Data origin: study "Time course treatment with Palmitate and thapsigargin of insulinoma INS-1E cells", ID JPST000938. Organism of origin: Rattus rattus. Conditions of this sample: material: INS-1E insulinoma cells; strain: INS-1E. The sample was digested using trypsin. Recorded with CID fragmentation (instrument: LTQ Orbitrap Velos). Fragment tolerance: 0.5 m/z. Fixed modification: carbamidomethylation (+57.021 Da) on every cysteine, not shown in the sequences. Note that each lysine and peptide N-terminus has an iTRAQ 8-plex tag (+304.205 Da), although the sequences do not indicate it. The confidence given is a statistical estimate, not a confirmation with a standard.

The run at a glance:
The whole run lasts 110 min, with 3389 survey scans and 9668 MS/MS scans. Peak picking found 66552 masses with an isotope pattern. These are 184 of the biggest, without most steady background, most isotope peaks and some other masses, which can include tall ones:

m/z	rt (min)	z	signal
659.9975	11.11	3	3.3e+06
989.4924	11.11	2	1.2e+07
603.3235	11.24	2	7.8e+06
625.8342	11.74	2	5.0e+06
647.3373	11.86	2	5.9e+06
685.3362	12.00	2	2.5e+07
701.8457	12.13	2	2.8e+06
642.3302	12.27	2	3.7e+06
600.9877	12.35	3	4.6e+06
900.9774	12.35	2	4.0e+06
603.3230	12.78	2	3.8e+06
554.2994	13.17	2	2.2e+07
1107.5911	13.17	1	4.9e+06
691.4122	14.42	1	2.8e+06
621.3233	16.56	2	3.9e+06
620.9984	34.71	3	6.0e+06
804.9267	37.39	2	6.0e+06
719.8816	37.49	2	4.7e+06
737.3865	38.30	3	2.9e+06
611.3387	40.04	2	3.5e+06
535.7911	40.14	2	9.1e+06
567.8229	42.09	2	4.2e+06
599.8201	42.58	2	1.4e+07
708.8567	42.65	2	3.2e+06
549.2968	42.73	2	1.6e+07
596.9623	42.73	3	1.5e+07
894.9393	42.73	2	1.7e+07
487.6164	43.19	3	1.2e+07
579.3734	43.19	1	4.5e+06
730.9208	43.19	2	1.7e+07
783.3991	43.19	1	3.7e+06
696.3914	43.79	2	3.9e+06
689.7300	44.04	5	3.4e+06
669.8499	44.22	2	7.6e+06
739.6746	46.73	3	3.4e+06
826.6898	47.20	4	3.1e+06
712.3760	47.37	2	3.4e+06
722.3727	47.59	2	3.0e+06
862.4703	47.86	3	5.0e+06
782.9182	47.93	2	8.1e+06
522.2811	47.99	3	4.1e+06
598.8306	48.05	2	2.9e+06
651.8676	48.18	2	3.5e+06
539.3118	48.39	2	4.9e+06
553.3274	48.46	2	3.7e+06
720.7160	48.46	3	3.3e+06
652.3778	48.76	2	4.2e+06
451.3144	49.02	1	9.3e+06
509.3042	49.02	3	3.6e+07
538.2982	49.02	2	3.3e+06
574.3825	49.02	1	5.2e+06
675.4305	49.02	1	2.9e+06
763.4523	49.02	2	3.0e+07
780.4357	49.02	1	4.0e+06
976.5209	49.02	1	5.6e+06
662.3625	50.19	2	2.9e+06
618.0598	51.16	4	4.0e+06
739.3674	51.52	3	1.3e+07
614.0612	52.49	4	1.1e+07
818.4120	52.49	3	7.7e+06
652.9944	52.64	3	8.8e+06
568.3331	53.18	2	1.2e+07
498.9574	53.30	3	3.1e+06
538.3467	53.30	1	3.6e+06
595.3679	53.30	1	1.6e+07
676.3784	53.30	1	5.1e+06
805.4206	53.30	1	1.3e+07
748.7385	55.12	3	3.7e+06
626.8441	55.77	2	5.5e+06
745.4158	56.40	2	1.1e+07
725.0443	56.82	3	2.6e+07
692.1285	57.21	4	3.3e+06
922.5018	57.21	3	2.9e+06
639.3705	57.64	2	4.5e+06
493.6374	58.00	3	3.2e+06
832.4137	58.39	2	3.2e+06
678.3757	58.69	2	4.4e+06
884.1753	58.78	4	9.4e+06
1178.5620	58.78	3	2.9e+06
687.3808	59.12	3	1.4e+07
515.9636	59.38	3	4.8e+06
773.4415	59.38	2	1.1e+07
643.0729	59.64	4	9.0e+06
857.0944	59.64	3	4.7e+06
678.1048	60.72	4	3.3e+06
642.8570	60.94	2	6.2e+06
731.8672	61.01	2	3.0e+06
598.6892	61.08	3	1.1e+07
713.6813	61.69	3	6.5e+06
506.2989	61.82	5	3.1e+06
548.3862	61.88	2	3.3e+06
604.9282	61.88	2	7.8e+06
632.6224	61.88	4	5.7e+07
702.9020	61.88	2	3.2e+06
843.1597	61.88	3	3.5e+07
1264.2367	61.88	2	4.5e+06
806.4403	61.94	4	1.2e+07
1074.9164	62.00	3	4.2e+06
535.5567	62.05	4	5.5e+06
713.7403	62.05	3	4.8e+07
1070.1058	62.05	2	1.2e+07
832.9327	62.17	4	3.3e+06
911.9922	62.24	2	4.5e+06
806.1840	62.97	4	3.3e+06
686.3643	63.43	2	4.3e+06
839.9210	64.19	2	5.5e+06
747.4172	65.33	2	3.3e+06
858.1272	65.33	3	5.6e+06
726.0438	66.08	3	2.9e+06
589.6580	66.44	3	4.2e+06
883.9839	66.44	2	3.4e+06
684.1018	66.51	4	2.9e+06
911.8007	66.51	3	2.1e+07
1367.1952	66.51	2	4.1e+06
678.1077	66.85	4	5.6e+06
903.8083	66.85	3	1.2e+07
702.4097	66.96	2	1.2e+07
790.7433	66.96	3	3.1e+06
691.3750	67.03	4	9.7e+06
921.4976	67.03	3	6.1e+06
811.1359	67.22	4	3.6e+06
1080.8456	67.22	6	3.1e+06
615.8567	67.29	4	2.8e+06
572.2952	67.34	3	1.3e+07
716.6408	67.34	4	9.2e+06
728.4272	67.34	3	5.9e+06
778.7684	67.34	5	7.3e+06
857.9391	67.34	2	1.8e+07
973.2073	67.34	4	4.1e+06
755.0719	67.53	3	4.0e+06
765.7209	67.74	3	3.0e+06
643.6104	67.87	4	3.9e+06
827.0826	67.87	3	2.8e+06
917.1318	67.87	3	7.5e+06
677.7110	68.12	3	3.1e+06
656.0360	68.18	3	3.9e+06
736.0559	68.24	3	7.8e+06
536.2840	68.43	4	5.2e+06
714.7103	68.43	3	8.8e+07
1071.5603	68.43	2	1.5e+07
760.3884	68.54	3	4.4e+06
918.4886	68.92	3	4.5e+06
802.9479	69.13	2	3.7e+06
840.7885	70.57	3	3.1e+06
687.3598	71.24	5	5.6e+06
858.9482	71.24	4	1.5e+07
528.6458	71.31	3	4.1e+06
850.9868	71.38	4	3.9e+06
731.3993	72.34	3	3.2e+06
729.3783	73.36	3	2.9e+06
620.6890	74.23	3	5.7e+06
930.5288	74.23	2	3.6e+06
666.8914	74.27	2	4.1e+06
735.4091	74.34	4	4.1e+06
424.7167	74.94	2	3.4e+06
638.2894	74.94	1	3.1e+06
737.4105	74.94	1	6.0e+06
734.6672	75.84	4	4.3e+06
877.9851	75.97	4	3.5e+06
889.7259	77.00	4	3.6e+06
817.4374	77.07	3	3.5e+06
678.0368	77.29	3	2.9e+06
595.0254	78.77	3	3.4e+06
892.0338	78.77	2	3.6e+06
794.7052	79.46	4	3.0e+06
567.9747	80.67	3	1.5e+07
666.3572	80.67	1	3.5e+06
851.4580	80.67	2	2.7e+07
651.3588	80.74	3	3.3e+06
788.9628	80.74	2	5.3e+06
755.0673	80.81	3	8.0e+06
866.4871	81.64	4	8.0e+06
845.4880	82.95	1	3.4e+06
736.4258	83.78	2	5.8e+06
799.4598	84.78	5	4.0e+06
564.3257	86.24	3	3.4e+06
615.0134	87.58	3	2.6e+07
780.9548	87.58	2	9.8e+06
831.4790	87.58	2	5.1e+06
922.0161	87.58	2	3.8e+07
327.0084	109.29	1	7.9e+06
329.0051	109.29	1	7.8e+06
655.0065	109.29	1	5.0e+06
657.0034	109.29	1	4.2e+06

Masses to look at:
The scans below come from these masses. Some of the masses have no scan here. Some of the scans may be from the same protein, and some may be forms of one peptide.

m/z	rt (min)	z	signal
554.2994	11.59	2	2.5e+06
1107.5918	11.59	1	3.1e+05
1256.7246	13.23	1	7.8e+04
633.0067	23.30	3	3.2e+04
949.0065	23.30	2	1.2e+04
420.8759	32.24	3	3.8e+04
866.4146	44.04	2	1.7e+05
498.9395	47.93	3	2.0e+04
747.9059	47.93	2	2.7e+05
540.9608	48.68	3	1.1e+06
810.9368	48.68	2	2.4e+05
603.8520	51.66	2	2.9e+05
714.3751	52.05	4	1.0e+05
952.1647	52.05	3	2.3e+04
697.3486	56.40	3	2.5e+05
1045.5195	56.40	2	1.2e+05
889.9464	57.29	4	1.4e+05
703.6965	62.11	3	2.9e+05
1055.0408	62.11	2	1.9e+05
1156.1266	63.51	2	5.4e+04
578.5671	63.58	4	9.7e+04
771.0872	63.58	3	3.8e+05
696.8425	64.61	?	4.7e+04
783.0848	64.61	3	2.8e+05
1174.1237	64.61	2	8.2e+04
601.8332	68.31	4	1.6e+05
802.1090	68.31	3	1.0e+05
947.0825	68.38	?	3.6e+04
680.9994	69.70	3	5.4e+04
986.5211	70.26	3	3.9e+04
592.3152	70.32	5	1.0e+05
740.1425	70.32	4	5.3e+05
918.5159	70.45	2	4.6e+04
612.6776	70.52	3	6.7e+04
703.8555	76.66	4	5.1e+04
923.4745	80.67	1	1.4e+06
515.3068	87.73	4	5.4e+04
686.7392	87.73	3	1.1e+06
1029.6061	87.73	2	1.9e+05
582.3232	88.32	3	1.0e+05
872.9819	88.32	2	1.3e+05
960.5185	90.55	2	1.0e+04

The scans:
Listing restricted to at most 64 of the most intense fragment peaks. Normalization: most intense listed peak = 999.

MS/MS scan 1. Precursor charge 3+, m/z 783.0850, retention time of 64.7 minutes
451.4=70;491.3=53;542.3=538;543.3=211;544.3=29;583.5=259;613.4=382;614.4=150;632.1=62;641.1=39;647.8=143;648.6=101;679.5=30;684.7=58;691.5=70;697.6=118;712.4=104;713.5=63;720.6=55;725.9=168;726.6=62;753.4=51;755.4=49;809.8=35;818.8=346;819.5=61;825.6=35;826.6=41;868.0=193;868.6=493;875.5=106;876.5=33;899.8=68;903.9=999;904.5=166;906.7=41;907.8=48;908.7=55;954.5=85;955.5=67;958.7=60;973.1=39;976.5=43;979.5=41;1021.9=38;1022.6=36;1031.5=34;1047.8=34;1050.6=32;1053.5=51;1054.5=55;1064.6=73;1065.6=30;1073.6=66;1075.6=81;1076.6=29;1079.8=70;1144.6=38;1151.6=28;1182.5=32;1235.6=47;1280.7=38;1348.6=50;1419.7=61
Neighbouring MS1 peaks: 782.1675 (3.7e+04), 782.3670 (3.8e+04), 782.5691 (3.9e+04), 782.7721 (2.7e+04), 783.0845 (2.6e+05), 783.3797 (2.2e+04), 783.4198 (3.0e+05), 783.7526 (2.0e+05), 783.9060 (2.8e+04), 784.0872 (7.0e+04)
Potential peptides:
1. SALNSESASELELVAPAQAR, good
Assignments: 542.3 (y5); 543.3 (y5 M+1); 613.4 (y6); 614.4 (y6 M+1); 697.6 (b11 2+); 712.4 (y7); 713.5 (y7 M+1); 818.8 (b13 2+); 825.6 (y8); 868.0 (b14 2+); 903.9 (b15 2+); 954.5 (y9); 976.5 (b7-NH3); 1050.6 (y10-NH3); 1064.6 (b8); 1065.6 (b8 M+1); 1151.6 (b9); 1280.7 (b10)

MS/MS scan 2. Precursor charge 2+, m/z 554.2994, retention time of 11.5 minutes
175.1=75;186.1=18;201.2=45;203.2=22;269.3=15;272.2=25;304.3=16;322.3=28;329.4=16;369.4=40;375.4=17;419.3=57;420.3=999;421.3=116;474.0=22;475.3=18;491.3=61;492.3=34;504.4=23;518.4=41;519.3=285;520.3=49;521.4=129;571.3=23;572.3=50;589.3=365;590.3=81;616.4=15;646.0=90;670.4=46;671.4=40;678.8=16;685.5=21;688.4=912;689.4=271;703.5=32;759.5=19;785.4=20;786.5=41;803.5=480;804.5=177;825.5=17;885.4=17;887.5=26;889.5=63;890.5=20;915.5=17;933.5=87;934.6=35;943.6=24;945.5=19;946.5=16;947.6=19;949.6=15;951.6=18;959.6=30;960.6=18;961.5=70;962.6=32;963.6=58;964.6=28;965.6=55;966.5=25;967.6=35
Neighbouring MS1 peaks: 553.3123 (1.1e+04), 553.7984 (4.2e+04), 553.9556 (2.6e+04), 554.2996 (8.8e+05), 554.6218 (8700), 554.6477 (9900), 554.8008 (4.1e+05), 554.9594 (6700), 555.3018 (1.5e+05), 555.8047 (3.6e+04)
Potential peptides:
1. DVPSTER, firm
Assignments: 175.1 (y1); 420.3 (b1); 421.3 (b1 M+1); 491.3 (a2); 519.3 (b2); 520.3 (b2 M+1); 571.3 (y5-H2O); 572.3 (y5-NH3); 589.3 (y5); 590.3 (y5 M+1); 670.4 (y6-H2O); 685.5 (b4-H2O); 688.4 (y6); 689.4 (y6 M+1); 703.5 (b4); 786.5 (b5-H2O); 933.5 (b6); 934.6 (b6 M+1)

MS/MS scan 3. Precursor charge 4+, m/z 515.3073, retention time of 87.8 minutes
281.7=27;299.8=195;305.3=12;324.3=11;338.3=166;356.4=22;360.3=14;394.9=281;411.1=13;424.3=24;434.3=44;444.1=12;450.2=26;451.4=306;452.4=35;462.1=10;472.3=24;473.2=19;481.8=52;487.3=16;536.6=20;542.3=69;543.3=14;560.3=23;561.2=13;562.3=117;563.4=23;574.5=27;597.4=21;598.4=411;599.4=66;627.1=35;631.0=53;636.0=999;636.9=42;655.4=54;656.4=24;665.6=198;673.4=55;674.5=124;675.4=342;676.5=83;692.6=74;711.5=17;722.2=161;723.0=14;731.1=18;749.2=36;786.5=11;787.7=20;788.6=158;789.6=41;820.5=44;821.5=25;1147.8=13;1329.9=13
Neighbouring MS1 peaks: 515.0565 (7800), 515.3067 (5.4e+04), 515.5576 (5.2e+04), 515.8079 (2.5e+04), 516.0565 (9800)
Potential peptides:
1. EQLLPFDLSIFK, firm
Assignments: 299.8 (y2 2+); 338.3 (b3 2+); 356.4 (y3 2+); 394.9 (b4 2+); 451.4 (y1); 452.4 (y1 M+1); 562.3 (b2); 563.4 (b2 M+1); 574.5 (b7 2+); 598.4 (y2); 599.4 (y2 M+1); 631.0 (b8 2+); 636.0 (y8 2+); 665.6 (b9-H2O 2+); 674.5 (b9 2+); 675.4 (b3); 676.5 (b3 M+1); 692.6 (y9 2+); 711.5 (y3); 722.2 (b10-H2O 2+); 749.2 (y10 2+); 788.6 (b4); 789.6 (b4 M+1)

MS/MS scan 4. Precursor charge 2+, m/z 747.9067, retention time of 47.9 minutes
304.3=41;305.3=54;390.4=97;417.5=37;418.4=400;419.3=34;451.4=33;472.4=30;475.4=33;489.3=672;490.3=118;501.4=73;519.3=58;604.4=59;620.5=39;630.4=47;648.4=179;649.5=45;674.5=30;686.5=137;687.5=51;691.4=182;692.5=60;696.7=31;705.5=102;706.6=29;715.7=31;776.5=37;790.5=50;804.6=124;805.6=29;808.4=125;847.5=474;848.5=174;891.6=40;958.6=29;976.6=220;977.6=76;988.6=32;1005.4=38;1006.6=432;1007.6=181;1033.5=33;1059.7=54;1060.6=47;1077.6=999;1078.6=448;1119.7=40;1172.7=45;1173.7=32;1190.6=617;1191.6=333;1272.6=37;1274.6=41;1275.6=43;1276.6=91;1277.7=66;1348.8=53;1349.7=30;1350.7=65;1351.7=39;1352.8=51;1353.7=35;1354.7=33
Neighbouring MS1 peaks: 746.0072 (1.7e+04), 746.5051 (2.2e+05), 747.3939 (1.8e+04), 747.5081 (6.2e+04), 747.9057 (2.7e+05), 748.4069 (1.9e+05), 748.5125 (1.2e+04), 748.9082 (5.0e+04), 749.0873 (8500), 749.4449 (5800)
Potential peptides:
1. ITEGVSDINSR, firm
Assignments: 390.4 (a1); 418.4 (b1); 419.3 (b1 M+1); 472.4 (y4-NH3); 489.3 (y4); 490.3 (y4 M+1); 501.4 (b2-H2O); 519.3 (b2); 604.4 (y5); 620.5 (a3); 630.4 (b3-H2O); 648.4 (b3); 649.5 (b3 M+1); 691.4 (y6); 692.5 (y6 M+1); 705.5 (b4); 706.6 (b4 M+1); 776.5 (a5); 790.5 (y7); 804.6 (b5); 805.6 (b5 M+1); 847.5 (y8); 848.5 (y8 M+1); 891.6 (b6); 958.6 (y9-H2O); 976.6 (y9); 977.6 (y9 M+1); 988.6 (b7-H2O); 1006.6 (b7); 1007.6 (b7 M+1); 1059.7 (y10-H2O); 1077.6 (y10); 1078.6 (y10 M+1); 1119.7 (b8)

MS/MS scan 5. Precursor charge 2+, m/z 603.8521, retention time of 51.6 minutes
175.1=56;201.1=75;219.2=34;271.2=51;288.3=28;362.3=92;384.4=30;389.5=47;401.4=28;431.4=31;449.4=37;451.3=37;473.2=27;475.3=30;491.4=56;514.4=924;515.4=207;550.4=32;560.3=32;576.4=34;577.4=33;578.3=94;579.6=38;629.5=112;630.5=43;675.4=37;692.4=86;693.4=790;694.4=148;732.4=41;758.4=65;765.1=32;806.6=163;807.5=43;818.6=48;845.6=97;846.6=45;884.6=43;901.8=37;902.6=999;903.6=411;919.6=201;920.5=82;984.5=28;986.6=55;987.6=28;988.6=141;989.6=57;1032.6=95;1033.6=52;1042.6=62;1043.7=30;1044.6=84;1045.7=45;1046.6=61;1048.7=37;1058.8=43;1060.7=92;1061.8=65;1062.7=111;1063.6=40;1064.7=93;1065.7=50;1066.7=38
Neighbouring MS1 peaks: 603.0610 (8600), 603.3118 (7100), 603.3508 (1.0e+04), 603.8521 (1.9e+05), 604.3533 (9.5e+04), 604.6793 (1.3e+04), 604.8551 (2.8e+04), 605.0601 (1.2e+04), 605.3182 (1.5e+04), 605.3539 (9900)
Potential peptides:
1. GSEDLLLR, firm
Assignments: 175.1 (y1); 271.2 (y2-NH3); 288.3 (y2); 362.3 (b1); 384.4 (y3-NH3); 401.4 (y3); 431.4 (b2-H2O); 449.4 (b2); 514.4 (y4); 515.4 (y4 M+1); 550.4 (a3); 560.3 (b3-H2O); 578.3 (b3); 629.5 (y5); 630.5 (y5 M+1); 675.4 (b4-H2O); 693.4 (b4); 694.4 (b4 M+1); 806.6 (b5); 807.5 (b5 M+1); 845.6 (y7); 846.6 (y7 M+1); 919.6 (b6); 920.5 (b6 M+1); 1032.6 (b7); 1033.6 (b7 M+1)

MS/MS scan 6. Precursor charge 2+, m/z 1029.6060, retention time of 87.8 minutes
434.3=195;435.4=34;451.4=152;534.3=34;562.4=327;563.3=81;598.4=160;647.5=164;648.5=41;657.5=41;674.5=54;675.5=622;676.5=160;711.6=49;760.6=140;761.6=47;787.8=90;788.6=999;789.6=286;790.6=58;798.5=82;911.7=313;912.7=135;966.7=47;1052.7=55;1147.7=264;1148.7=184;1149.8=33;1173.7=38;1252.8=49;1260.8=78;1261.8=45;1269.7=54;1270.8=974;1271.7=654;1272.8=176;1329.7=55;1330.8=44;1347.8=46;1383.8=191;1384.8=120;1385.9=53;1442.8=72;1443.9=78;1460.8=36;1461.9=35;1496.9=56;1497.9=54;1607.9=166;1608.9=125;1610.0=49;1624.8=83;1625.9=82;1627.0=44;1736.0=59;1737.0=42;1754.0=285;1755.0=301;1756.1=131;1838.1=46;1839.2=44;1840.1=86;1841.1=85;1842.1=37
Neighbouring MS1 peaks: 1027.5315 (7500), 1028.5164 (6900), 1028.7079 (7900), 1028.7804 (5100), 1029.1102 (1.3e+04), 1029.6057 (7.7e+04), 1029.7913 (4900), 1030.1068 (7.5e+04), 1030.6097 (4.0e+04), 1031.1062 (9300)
Same neutral mass as scan 3, at another charge and at about the same time. Shared peaks include scan 3's b2, b3, b4, y1, y2 and y3.
Potential peptides:
1. EQLLPFDLSIFK, firm
Assignments: 434.3 (b1); 435.4 (b1 M+1); 451.4 (y1); 534.3 (a2); 562.4 (b2); 563.3 (b2 M+1); 598.4 (y2); 647.5 (a3); 657.5 (b3-H2O); 675.5 (b3); 676.5 (b3 M+1); 711.6 (y3); 760.6 (a4); 788.6 (b4); 789.6 (b4 M+1); 798.5 (y4); 911.7 (y5); 912.7 (y5 M+1); 1147.7 (b7); 1148.7 (b7 M+1); 1173.7 (y7); 1252.8 (y8-H2O); 1260.8 (b8); 1261.8 (b8 M+1); 1270.8 (y8); 1271.7 (y8 M+1); 1329.7 (b9-H2O); 1347.8 (b9); 1383.8 (y9); 1384.8 (y9 M+1); 1442.8 (b10-H2O); 1443.9 (b10-NH3); 1460.8 (b10); 1461.9 (b10 M+1); 1496.9 (y10); 1497.9 (y10 M+1); 1607.9 (b11); 1608.9 (b11 M+1)

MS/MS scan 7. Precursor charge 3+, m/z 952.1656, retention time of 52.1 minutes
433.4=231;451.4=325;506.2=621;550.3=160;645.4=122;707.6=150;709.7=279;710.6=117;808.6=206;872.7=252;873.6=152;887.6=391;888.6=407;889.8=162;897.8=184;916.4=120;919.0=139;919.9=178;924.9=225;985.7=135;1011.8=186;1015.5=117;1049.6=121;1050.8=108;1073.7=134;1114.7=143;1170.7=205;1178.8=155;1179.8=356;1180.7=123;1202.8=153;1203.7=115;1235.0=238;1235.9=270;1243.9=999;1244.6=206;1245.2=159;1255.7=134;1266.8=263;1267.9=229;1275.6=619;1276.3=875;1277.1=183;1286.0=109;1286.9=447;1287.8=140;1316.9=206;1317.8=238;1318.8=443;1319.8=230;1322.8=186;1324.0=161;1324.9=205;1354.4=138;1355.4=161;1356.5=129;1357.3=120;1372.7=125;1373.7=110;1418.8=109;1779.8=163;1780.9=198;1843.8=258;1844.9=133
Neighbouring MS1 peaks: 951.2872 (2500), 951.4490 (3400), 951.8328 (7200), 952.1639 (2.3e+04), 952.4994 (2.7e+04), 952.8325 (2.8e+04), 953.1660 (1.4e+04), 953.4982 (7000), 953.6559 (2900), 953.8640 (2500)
Potential peptides:
1. QM[+15.9949]EVQLEEEYEDKQK, firm
Assignments: 433.4 (b1); 451.4 (y1); 645.4 (b8-H2O 2+); 808.6 (b4); 1011.8 (y3); 1049.6 (b6); 1073.7 (y12 2+); 1178.8 (b7); 1202.8 (b14 2+ or y14-H2O 2+); 1255.7 (y5); 1418.8 (y6); 1843.8 (b12); 1844.9 (b12 M+1)

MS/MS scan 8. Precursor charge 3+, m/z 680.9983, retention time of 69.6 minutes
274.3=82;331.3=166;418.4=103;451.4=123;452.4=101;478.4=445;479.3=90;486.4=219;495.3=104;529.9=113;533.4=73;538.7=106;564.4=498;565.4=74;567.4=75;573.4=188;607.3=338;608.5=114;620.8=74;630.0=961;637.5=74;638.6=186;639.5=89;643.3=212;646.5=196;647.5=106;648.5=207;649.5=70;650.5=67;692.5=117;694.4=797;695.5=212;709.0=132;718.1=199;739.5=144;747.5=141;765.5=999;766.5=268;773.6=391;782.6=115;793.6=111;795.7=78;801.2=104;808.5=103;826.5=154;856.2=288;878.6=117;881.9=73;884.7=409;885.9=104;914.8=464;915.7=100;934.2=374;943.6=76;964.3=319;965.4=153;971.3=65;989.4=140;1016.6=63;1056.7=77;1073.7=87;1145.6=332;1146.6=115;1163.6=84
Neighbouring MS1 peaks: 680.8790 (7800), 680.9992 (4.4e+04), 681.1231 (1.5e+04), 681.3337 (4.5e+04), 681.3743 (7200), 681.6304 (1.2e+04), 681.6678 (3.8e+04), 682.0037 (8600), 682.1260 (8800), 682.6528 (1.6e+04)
Potential peptides:
1. M[+15.9949]DATSYSSIASEFGVR, firm
Assignments: 274.3 (y2); 331.3 (y3); 478.4 (y4); 479.3 (y4 M+1); 567.4 (b2); 573.4 (b8-H2O 2+); 607.3 (y5); 630.0 (b9-H2O 2+); 694.4 (y6); 695.5 (y6 M+1); 709.0 (b11-H2O 2+); 718.1 (b11 2+); 739.5 (b4); 765.5 (y7); 766.5 (y7 M+1); 773.6 (b12-H2O 2+); 782.6 (b12 2+); 795.7 (y15 2+); 808.5 (b5-H2O); 826.5 (b5); 856.2 (b13 2+); 878.6 (y8); 884.7 (b14 2+); 934.2 (b15 2+); 1145.6 (b8-H2O); 1146.6 (b8-H2O M+1); 1163.6 (b8)

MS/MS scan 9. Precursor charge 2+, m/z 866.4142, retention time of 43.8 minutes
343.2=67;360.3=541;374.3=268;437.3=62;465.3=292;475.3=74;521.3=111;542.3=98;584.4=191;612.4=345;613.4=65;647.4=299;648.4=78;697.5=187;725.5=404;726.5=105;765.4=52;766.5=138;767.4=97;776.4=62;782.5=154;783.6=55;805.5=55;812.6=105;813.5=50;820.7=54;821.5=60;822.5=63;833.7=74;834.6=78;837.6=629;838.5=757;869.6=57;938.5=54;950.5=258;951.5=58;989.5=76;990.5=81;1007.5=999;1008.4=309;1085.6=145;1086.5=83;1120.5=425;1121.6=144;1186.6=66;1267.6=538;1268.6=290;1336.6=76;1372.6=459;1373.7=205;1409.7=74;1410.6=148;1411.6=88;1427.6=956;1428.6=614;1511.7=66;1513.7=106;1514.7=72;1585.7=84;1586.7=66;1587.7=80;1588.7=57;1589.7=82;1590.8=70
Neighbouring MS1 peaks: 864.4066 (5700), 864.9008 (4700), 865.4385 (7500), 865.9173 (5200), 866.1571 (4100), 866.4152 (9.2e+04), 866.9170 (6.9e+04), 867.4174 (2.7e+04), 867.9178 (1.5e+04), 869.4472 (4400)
Potential peptides:
1. CFLGSSETADANR, firm
Assignments: 343.2 (y3-NH3); 360.3 (y3); 437.3 (a1); 465.3 (b1); 475.3 (y4); 584.4 (a2); 612.4 (b2); 613.4 (b2 M+1); 647.4 (y6); 648.4 (y6 M+1); 697.5 (a3); 725.5 (b3); 726.5 (b3 M+1); 765.4 (b4-NH3); 776.4 (y7); 782.5 (b4); 783.6 (b4 M+1); 869.6 (b5); 938.5 (b6-H2O); 950.5 (y9); 951.5 (y9 M+1); 989.5 (y10-H2O); 990.5 (y10-NH3); 1007.5 (y10); 1008.4 (y10 M+1); 1085.6 (b7); 1086.5 (b7 M+1); 1120.5 (y11); 1121.6 (y11 M+1); 1186.6 (b8); 1267.6 (y12); 1268.6 (y12 M+1); 1372.6 (b10); 1373.7 (b10 M+1)

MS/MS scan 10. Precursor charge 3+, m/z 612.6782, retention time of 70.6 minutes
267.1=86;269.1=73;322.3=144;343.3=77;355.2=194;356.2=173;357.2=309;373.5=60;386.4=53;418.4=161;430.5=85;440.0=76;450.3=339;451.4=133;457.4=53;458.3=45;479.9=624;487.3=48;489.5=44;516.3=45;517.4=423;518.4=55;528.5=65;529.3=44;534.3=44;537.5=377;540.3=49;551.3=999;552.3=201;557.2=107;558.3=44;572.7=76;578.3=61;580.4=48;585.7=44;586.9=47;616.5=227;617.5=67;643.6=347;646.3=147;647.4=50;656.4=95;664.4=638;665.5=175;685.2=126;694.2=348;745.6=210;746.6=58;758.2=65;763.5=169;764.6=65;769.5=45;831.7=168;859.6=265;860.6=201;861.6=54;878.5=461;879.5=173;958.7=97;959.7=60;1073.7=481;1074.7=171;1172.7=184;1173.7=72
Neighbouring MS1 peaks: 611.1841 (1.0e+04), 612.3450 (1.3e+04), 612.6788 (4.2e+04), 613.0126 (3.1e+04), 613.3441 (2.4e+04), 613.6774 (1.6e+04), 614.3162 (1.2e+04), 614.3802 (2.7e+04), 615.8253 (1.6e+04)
Potential peptides:
1. LVVENVDVLTQM[+15.9949]R, firm
Assignments: 322.3 (y2); 418.4 (b1); 430.5 (b5 2+); 440.0 (y7 2+); 450.3 (y3); 451.4 (y3 M+1); 479.9 (b6 2+); 517.4 (b2); 518.4 (b2 M+1); 528.5 (b7-H2O 2+); 534.3 (y4-NH3); 537.5 (b7 2+); 551.3 (y4); 552.3 (y4 M+1); 586.9 (b8 2+); 616.5 (b3); 617.5 (b3 M+1); 643.6 (b9 2+); 664.4 (y5); 665.5 (y5 M+1); 685.2 (b10-H2O 2+); 694.2 (b10 2+); 745.6 (b4); 746.6 (b4 M+1); 758.2 (b11 2+); 763.5 (y6); 764.6 (y6 M+1); 831.7 (b12 2+); 859.6 (b5); 878.5 (y7); 879.5 (y7 M+1); 958.7 (b6); 959.7 (b6 M+1); 1073.7 (b7); 1074.7 (b7 M+1); 1172.7 (b8); 1173.7 (b8 M+1)

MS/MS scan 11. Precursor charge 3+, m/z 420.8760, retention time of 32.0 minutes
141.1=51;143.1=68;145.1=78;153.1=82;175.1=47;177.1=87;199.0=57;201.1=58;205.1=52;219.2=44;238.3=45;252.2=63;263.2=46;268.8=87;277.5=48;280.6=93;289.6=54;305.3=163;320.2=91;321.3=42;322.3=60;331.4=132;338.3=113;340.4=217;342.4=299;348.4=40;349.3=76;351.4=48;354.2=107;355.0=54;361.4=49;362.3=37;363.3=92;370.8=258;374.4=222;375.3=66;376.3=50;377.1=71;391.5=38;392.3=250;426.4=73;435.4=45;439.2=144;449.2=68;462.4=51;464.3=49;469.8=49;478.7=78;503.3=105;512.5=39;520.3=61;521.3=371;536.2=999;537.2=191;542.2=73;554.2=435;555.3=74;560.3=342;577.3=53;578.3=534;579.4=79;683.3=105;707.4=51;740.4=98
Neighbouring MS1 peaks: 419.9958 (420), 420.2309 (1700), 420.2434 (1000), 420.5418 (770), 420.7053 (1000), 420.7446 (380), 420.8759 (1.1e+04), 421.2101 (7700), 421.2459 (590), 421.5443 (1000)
Potential peptides: not identified

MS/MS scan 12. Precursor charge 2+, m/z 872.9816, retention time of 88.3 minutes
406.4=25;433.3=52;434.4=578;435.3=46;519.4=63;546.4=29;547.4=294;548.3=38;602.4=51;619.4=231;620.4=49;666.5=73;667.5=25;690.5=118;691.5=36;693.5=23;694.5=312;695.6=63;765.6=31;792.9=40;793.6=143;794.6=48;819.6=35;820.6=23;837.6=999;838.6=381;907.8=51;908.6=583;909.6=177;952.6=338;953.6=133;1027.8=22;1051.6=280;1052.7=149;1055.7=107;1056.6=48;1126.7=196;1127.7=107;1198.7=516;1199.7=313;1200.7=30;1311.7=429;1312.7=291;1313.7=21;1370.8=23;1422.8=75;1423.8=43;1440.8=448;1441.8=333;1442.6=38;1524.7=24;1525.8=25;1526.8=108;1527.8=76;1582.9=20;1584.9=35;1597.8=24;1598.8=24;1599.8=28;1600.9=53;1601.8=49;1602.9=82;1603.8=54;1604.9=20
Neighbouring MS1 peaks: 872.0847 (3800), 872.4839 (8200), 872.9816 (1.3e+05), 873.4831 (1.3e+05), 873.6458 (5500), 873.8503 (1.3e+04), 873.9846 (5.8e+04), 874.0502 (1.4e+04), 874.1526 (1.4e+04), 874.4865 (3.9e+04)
Potential peptides:
1. EIFVDFAPFLSR, firm
Assignments: 406.4 (a1); 434.4 (b1); 435.3 (b1 M+1); 519.4 (a2); 547.4 (b2); 548.3 (b2 M+1); 602.4 (y5-NH3); 619.4 (y5); 620.4 (y5 M+1); 666.5 (a3); 690.5 (y6); 691.5 (y6 M+1); 694.5 (b3); 695.6 (b3 M+1); 765.6 (a4); 793.6 (b4); 794.6 (b4 M+1); 819.6 (y7-H2O); 837.6 (y7); 838.6 (y7 M+1); 908.6 (b5); 909.6 (b5 M+1); 952.6 (y8); 953.6 (y8 M+1); 1051.6 (y9); 1052.7 (y9 M+1); 1055.7 (b6); 1056.6 (b6 M+1); 1126.7 (b7); 1127.7 (b7 M+1); 1198.7 (y10); 1199.7 (y10 M+1); 1311.7 (y11); 1312.7 (y11 M+1); 1370.8 (b9)

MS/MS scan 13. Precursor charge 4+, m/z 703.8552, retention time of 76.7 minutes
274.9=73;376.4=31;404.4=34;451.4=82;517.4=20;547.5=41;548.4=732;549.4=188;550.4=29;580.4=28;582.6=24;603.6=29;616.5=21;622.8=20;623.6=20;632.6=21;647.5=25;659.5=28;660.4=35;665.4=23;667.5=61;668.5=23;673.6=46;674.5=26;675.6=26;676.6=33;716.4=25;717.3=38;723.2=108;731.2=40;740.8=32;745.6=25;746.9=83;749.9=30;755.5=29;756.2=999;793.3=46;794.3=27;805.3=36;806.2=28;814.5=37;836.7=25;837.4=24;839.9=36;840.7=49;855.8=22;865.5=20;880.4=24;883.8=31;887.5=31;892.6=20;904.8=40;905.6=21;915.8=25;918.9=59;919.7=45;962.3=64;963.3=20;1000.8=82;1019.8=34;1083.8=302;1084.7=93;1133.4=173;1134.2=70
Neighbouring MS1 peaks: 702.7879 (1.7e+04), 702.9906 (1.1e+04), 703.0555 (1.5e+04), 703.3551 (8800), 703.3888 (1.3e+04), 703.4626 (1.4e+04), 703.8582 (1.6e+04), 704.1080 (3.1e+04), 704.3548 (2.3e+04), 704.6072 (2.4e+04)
Potential peptides:
1. AAFFAERFESW[+31.9898]EDDQVPK, fair
Assignments: 376.4 (b1); 451.4 (y1); 548.4 (y2); 647.5 (y3); 839.9 (b11 2+); 1000.8 (y13 2+); 1083.8 (b15 2+); 1133.4 (b16 2+)

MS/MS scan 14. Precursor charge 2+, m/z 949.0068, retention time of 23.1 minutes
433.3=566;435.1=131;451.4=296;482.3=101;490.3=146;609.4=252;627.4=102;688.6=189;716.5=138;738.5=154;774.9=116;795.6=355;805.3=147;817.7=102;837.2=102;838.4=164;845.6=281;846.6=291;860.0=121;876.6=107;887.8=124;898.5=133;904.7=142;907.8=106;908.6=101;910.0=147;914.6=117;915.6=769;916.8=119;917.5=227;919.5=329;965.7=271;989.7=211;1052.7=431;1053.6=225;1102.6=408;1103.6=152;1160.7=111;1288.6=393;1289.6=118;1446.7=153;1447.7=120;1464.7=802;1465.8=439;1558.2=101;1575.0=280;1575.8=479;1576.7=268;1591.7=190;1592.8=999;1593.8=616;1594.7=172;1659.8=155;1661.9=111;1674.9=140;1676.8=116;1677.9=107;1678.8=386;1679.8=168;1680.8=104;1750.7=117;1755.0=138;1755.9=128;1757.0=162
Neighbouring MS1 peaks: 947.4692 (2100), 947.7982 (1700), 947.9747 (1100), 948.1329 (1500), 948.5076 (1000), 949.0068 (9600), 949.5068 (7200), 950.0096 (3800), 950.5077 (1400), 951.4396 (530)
Potential peptides:
1. QGPEESGLGEGTK, firm
Assignments: 433.3 (b1); 451.4 (y1); 490.3 (b2); 609.4 (y3); 716.5 (b4); 738.5 (y4); 795.6 (y5); 845.6 (b5); 908.6 (y6); 914.6 (b6-H2O); 965.7 (y7); 989.7 (b7); 1052.7 (y8); 1053.6 (y8 M+1); 1102.6 (b8); 1103.6 (b8 M+1); 1288.6 (b10); 1289.6 (b10 M+1); 1446.7 (b12); 1447.7 (b12 M+1); 1464.7 (y12); 1465.8 (y12 M+1)

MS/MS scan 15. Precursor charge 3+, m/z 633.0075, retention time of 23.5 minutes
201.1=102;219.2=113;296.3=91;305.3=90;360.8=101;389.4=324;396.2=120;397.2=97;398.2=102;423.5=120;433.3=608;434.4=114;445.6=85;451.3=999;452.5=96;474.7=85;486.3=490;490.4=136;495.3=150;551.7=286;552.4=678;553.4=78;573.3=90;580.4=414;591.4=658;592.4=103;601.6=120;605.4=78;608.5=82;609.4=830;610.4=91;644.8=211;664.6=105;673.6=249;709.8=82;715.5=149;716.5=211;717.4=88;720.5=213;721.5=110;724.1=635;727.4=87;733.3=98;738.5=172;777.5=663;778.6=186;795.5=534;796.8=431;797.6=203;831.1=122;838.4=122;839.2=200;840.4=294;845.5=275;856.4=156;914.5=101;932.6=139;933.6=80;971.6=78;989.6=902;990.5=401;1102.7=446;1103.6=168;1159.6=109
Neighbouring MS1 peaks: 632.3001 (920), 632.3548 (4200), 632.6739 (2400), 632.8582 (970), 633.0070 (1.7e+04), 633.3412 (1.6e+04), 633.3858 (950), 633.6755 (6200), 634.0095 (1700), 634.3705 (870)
The same neutral mass as scan 14, in a different charge state and at about the same time. Recurring here: that scan's b4, b5, b7, b8, y1, y3, y4 and y5.
Potential peptides:
1. QGPEESGLGEGTK, firm
Assignments: 305.3 (y3 2+); 433.3 (b1); 451.3 (y1); 452.5 (y1 M+1); 486.3 (b7-H2O 2+); 490.4 (b2); 495.3 (b7 2+); 552.4 (y2); 553.4 (y2 M+1); 580.4 (b9 2+); 591.4 (y9 2+); 609.4 (y3); 610.4 (y3 M+1); 644.8 (b10 2+); 664.6 (b11-H2O 2+); 673.6 (b11 2+); 716.5 (b4); 717.4 (b4 M+1); 720.5 (y4-H2O); 724.1 (b12 2+); 738.5 (y4); 777.5 (y5-H2O); 778.6 (y5-H2O M+1); 795.5 (y5); 845.5 (b5); 914.5 (b6-H2O); 932.6 (b6); 933.6 (b6 M+1); 971.6 (b7-H2O); 989.6 (b7); 990.5 (b7 M+1); 1102.7 (b8); 1103.6 (b8 M+1); 1159.6 (b9)

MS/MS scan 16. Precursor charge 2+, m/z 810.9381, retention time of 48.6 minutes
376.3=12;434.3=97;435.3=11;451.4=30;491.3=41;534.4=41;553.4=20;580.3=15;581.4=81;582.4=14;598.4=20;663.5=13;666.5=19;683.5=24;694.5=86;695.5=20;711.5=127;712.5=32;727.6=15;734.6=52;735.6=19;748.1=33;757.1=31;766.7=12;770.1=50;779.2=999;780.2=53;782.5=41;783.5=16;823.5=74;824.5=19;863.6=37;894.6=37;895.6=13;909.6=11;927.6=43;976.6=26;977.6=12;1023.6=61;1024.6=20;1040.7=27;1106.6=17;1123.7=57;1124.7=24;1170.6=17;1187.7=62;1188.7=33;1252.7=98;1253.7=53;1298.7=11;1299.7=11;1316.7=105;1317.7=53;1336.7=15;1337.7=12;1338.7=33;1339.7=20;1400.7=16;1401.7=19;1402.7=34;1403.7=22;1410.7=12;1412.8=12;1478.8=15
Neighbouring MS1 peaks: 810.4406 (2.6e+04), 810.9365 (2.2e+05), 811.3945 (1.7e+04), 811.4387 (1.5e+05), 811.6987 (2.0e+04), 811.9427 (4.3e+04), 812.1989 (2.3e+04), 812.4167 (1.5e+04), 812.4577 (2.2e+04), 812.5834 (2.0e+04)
Potential peptides:
1. EFIEAEM[+15.9949]K, firm
Assignments: 434.3 (b1); 435.3 (b1 M+1); 451.4 (y1); 553.4 (a2); 581.4 (b2); 582.4 (b2 M+1); 598.4 (y2); 694.5 (b3); 695.5 (b3 M+1); 823.5 (b4); 824.5 (b4 M+1); 894.6 (b5); 895.6 (b5 M+1); 927.6 (y5); 1040.7 (y6); 1187.7 (y7); 1188.7 (y7 M+1)

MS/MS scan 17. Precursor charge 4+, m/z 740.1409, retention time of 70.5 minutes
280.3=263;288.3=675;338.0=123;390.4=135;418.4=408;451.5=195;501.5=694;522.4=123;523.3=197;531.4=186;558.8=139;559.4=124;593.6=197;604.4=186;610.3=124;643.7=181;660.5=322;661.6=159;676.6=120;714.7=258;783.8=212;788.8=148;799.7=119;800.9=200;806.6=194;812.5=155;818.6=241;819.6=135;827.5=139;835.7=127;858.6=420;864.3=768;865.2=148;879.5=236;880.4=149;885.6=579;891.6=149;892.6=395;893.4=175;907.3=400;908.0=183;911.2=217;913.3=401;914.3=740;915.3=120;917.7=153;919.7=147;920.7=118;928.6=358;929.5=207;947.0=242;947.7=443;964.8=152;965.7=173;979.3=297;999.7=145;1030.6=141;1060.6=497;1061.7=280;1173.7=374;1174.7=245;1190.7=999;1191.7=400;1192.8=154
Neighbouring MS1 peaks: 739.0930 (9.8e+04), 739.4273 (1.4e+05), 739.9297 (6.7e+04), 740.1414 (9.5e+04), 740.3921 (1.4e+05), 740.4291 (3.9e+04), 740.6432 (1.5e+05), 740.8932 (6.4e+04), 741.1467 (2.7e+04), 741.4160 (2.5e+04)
Potential peptides:
1. W[+31.9898]SPVIKDVM[+15.9949]EDVVEDRLDR, good
Assignments: 280.3 (y4 2+); 338.0 (y5 2+); 501.5 (y8 2+); 523.3 (b1); 558.8 (y9 2+); 559.4 (y4); 610.3 (b2); 676.6 (b6 2+); 783.8 (b8 2+ or y17 3+); 806.6 (b4); 919.7 (b5); 928.6 (b18 3+); 979.3 (b11 2+)

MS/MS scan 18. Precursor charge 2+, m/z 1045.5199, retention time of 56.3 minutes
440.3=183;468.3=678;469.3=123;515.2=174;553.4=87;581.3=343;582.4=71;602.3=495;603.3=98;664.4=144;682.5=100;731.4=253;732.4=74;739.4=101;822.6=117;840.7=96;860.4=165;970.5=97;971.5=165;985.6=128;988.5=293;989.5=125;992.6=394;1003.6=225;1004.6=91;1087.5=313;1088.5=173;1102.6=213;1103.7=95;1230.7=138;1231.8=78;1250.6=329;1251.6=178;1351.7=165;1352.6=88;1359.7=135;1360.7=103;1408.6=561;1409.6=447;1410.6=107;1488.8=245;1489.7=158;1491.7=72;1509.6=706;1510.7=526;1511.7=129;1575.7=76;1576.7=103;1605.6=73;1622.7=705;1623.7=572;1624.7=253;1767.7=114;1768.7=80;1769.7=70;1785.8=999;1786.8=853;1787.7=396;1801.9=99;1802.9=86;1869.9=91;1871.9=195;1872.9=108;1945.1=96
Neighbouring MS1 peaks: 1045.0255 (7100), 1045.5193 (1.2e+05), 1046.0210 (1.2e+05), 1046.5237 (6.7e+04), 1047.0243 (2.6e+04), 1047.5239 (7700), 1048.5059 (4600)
Potential peptides:
1. YLTGTYVQEESPEGGR, firm
Assignments: 440.3 (a1); 468.3 (b1); 469.3 (b1 M+1); 515.2 (y5); 553.4 (a2); 581.3 (b2); 582.4 (b2 M+1); 602.3 (y6); 603.3 (y6 M+1); 664.4 (b3-H2O); 682.5 (b3); 731.4 (y7); 732.4 (y7 M+1); 739.4 (b4); 822.6 (b5-H2O); 840.7 (b5); 860.4 (y8); 970.5 (y9-H2O); 971.5 (y9-NH3); 985.6 (b6-H2O); 988.5 (y9); 989.5 (y9 M+1); 1003.6 (b6); 1004.6 (b6 M+1); 1087.5 (y10); 1088.5 (y10 M+1); 1102.6 (b7); 1103.7 (b7 M+1); 1230.7 (b8); 1231.8 (b8 M+1); 1250.6 (y11); 1251.6 (y11 M+1); 1351.7 (y12); 1352.6 (y12 M+1); 1359.7 (b9); 1360.7 (b9 M+1); 1408.6 (y13); 1409.6 (y13 M+1); 1488.8 (b10); 1489.7 (b10 M+1); 1491.7 (y14-H2O); 1509.6 (y14); 1510.7 (y14 M+1); 1575.7 (b11); 1605.6 (y15-NH3); 1622.7 (y15); 1623.7 (y15 M+1); 1801.9 (b13); 1802.9 (b13 M+1)

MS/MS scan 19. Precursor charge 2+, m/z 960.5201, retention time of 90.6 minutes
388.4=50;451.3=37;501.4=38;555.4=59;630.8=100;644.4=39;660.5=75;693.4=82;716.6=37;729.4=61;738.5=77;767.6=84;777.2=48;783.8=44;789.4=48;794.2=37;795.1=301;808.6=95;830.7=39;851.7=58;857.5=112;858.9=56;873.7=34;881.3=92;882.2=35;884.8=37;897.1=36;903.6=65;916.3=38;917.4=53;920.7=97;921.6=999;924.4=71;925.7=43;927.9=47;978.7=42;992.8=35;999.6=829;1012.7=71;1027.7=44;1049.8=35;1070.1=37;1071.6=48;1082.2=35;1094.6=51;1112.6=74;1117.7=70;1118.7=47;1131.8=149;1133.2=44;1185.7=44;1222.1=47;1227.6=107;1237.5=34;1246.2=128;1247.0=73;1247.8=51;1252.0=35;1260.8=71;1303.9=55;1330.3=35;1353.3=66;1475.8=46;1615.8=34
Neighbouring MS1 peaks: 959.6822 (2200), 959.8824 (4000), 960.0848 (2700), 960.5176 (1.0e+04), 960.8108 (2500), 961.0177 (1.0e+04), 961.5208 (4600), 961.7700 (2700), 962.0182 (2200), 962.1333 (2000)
Potential peptides: no peptide assigned

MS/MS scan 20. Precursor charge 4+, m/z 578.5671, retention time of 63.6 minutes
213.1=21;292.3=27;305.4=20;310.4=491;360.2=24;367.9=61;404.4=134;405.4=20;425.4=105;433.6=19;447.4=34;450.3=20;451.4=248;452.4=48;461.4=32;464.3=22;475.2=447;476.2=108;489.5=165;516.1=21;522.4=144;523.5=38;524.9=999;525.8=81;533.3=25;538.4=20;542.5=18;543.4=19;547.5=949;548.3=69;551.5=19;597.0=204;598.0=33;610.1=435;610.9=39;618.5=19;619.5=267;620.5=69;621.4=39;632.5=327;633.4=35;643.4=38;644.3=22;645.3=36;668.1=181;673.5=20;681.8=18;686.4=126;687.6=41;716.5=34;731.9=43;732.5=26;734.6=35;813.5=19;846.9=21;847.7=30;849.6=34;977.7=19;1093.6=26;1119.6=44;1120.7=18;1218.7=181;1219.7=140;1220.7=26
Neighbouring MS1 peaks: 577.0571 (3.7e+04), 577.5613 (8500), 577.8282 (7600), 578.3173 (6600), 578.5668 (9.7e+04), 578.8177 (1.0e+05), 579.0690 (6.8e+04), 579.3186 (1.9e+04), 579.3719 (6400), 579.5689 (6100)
Potential peptides:
1. VGPQYQAAVPDFDPAK, firm
Assignments: 310.4 (y3 2+); 367.9 (y4 2+); 404.4 (b1); 405.4 (b1 M+1); 425.4 (b5 2+); 451.4 (y1); 452.4 (y1 M+1); 461.4 (b2); 489.5 (b6 2+); 522.4 (y2); 523.5 (y2 M+1); 524.9 (b7 2+); 547.5 (y7 2+); 597.0 (y8 2+); 610.1 (b9 2+); 619.5 (y3); 620.5 (y3 M+1); 632.5 (y9 2+); 668.1 (y10 2+); 686.4 (b4); 687.6 (b4 M+1); 731.9 (y11 2+); 734.6 (y4); 849.6 (b5); 977.7 (b6); 1093.6 (y7); 1119.6 (b8); 1120.7 (b8 M+1); 1218.7 (b9); 1219.7 (b9 M+1)

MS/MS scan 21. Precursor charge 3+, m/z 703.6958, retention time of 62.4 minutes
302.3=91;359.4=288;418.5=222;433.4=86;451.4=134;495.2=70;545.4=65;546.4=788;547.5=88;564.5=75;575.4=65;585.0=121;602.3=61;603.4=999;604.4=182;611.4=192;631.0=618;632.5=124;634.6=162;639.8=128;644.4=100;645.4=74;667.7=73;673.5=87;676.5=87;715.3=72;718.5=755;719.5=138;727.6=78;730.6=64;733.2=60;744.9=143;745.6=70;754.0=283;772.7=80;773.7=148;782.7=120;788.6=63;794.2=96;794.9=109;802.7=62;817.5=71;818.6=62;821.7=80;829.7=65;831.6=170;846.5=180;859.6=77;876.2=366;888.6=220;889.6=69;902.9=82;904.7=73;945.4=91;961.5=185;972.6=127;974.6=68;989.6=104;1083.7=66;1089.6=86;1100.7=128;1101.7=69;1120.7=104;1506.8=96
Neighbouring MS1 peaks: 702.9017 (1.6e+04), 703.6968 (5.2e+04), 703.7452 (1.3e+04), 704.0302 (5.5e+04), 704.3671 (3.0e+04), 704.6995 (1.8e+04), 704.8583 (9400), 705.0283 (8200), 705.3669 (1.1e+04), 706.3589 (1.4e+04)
Potential peptides:
1. LQPSSSSETGLDPFPSR, firm
Assignments: 302.3 (y5 2+); 359.4 (y3); 418.5 (b1); 546.4 (b2); 547.5 (b2 M+1); 602.3 (b9-H2O 2+); 603.4 (y5); 604.4 (y5 M+1); 611.4 (b9 2+); 631.0 (b10-H2O 2+); 639.8 (b10 2+); 718.5 (y6); 719.5 (y6 M+1); 730.6 (b4); 744.9 (b12-H2O 2+); 754.0 (b12 2+); 773.7 (y15-H2O 2+); 782.7 (y15 2+); 802.7 (b13 2+); 817.5 (b5); 831.6 (y7); 846.5 (y16 2+); 876.2 (b14 2+); 888.6 (y8); 889.6 (y8 M+1); 904.7 (b6); 972.6 (y9-NH3); 974.6 (b7-NH3); 989.6 (y9); 1120.7 (b8); 1506.8 (b12)

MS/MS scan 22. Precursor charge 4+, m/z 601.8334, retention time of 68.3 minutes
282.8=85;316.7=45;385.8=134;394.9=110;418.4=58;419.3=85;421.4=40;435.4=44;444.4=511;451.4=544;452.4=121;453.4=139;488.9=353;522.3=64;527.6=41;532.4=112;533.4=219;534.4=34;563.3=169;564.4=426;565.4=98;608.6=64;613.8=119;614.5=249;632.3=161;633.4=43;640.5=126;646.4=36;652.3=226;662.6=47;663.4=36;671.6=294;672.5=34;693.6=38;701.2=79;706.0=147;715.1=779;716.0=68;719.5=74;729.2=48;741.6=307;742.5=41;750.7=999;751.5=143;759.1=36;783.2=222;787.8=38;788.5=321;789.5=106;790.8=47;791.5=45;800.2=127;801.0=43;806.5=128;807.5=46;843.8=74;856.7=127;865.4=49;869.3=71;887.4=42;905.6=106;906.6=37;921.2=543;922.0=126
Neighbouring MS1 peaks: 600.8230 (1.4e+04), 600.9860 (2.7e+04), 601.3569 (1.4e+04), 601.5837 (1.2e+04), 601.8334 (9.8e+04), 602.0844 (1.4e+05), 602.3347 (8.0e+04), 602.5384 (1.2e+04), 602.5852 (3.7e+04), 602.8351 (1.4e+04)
Potential peptides:
1. LDVSSVASDTERFELK, firm
Assignments: 282.8 (y2 2+); 418.4 (b1); 451.4 (y1); 452.4 (y1 M+1); 453.4 (b6 2+); 488.9 (b7 2+); 532.4 (b8 2+); 533.4 (b2); 534.4 (b2 M+1); 564.4 (y2); 565.4 (y2 M+1); 632.3 (b3); 633.4 (b3 M+1); 640.5 (b10 2+); 671.6 (y8 2+); 693.6 (y3); 706.0 (y9-H2O 2+); 715.1 (y9 2+); 719.5 (b4); 741.6 (y10-H2O 2+); 750.7 (y10 2+); 783.2 (b12 2+); 788.5 (b5-H2O); 789.5 (b5-H2O M+1); 800.2 (y11 2+); 806.5 (b5); 807.5 (b5 M+1); 856.7 (b13 2+); 905.6 (b6); 906.6 (b6 M+1); 921.2 (b14 2+)

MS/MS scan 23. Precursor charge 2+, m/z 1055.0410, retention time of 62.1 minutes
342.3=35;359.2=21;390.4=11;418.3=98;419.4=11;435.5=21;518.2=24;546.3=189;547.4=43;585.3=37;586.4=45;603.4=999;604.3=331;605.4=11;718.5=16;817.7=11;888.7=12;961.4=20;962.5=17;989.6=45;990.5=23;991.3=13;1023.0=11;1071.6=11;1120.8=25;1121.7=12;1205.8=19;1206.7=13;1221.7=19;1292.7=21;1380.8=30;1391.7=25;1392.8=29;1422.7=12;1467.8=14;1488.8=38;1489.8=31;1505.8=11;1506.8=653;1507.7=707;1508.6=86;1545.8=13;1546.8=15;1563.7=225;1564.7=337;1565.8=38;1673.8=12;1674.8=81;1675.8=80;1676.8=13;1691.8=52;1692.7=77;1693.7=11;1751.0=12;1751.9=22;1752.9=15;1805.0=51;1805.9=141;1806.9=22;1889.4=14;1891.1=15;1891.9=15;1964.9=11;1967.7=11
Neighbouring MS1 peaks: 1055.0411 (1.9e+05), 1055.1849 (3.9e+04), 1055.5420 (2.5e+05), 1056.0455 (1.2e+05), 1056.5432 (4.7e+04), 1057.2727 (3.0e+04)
The same neutral mass as scan 21, at another charge and at about the same time. Shared peaks include that scan's b1, b2, b8, b12, y3, y5 and y9.
Potential peptides:
1. LQPSSSSETGLDPFPSR, firm
Assignments: 342.3 (y3-NH3); 359.2 (y3); 418.3 (b1); 419.4 (b1 M+1); 518.2 (a2); 546.3 (b2); 547.4 (b2 M+1); 585.3 (y5-H2O); 586.4 (y5-NH3); 603.4 (y5); 604.3 (y5 M+1); 989.6 (y9); 990.5 (y9 M+1); 1120.8 (b8); 1121.7 (b8 M+1); 1292.7 (y12); 1391.7 (b11); 1488.8 (b12-H2O); 1506.8 (b12); 1507.7 (b12 M+1); 1545.8 (y15-H2O); 1563.7 (y15); 1673.8 (y16-H2O); 1674.8 (y16-NH3); 1675.8 (y16-NH3 M+1); 1691.8 (y16)

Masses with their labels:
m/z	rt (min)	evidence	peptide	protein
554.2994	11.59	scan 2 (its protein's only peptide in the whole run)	DVPSTER	Ubtf (rests on one peptide)
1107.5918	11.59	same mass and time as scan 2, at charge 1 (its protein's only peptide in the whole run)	DVPSTER	Ubtf (rests on one peptide)
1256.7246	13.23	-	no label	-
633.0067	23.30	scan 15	QGPEESGLGEGTK	Myo18a
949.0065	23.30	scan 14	QGPEESGLGEGTK	Myo18a
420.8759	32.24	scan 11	no label	-
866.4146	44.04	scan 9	CFLGSSETADANR	Lrba
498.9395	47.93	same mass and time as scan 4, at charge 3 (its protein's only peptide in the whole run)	ITEGVSDINSR	Uevld (rests on one peptide)
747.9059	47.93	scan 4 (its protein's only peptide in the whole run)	ITEGVSDINSR	Uevld (rests on one peptide)
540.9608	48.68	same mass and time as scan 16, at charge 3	EFIEAEM[+15.9949]K	Nnt
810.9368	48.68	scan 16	EFIEAEM[+15.9949]K	Nnt
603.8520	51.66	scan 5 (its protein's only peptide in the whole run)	GSEDLLLR	St3gal4 (rests on one peptide)
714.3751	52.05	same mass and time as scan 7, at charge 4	QM[+15.9949]EVQLEEEYEDKQK	Myo18a
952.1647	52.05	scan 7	QM[+15.9949]EVQLEEEYEDKQK	Myo18a
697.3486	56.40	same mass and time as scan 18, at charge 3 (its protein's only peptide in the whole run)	YLTGTYVQEESPEGGR	Agap3 (rests on one peptide)
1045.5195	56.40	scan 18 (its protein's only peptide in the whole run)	YLTGTYVQEESPEGGR	Agap3 (rests on one peptide)
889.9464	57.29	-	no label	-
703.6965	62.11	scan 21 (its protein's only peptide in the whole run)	LQPSSSSETGLDPFPSR	Atxn2l (rests on one peptide)
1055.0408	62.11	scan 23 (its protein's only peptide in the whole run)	LQPSSSSETGLDPFPSR	Atxn2l (rests on one peptide)
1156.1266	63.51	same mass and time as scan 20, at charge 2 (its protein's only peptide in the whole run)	VGPQYQAAVPDFDPAK	REST corepressor 1 (Predicted), isoform CRA_b (A6KBP7) (rests on one peptide)
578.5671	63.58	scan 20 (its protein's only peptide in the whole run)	VGPQYQAAVPDFDPAK	REST corepressor 1 (Predicted), isoform CRA_b (A6KBP7) (rests on one peptide)
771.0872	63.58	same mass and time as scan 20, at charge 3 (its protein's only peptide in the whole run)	VGPQYQAAVPDFDPAK	REST corepressor 1 (Predicted), isoform CRA_b (A6KBP7) (rests on one peptide)
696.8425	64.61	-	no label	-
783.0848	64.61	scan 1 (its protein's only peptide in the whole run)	SALNSESASELELVAPAQAR	Pex5l (rests on one peptide)
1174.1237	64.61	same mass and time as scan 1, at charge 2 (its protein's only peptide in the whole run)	SALNSESASELELVAPAQAR	Pex5l (rests on one peptide)
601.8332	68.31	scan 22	LDVSSVASDTERFELK	Lrba
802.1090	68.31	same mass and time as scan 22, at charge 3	LDVSSVASDTERFELK	Lrba
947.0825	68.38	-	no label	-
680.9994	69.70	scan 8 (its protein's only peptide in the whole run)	M[+15.9949]DATSYSSIASEFGVR	Tmx3 (rests on one peptide)
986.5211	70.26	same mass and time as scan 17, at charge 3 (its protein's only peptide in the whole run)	W[+31.9898]SPVIKDVM[+15.9949]EDVVEDRLDR	Stxbp2 (rests on one peptide)
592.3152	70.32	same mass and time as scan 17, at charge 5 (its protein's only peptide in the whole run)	W[+31.9898]SPVIKDVM[+15.9949]EDVVEDRLDR	Stxbp2 (rests on one peptide)
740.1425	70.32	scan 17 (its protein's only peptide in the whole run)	W[+31.9898]SPVIKDVM[+15.9949]EDVVEDRLDR	Stxbp2 (rests on one peptide)
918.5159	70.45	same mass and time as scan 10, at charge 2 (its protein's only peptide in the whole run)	LVVENVDVLTQM[+15.9949]R	Nckap1 (rests on one peptide)
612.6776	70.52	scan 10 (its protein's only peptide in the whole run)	LVVENVDVLTQM[+15.9949]R	Nckap1 (rests on one peptide)
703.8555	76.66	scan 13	AAFFAERFESW[+31.9898]EDDQVPK (uncertain)	Lrba, if the peptide is right
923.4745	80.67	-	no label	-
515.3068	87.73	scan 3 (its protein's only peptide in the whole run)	EQLLPFDLSIFK	Nisch (rests on one peptide)
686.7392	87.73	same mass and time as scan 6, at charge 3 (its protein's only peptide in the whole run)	EQLLPFDLSIFK	Nisch (rests on one peptide)
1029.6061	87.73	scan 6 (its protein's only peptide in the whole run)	EQLLPFDLSIFK	Nisch (rests on one peptide)
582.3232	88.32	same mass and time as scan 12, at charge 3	EIFVDFAPFLSR	Lrba
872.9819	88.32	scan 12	EIFVDFAPFLSR	Lrba
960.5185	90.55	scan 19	no label	-

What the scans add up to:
- Scans 7, 14 and 15: 2 peptides of Myosin XVIIIa (Myo18a, A0A0G2JY08, Rattus norvegicus). These scans cover residues 765-777 and 1642-1656 of its 2086 residues.
- Scans 9, 12 and 22: 3 peptides of Lipopolysaccharide-responsive and beige-like anchor protein (Lrba, A0A0G2JYR4, Rattus norvegicus). These scans cover residues 343-355, 1265-1280 and 1839-1850 of its 2883 residues. Scan 13 may belong here too.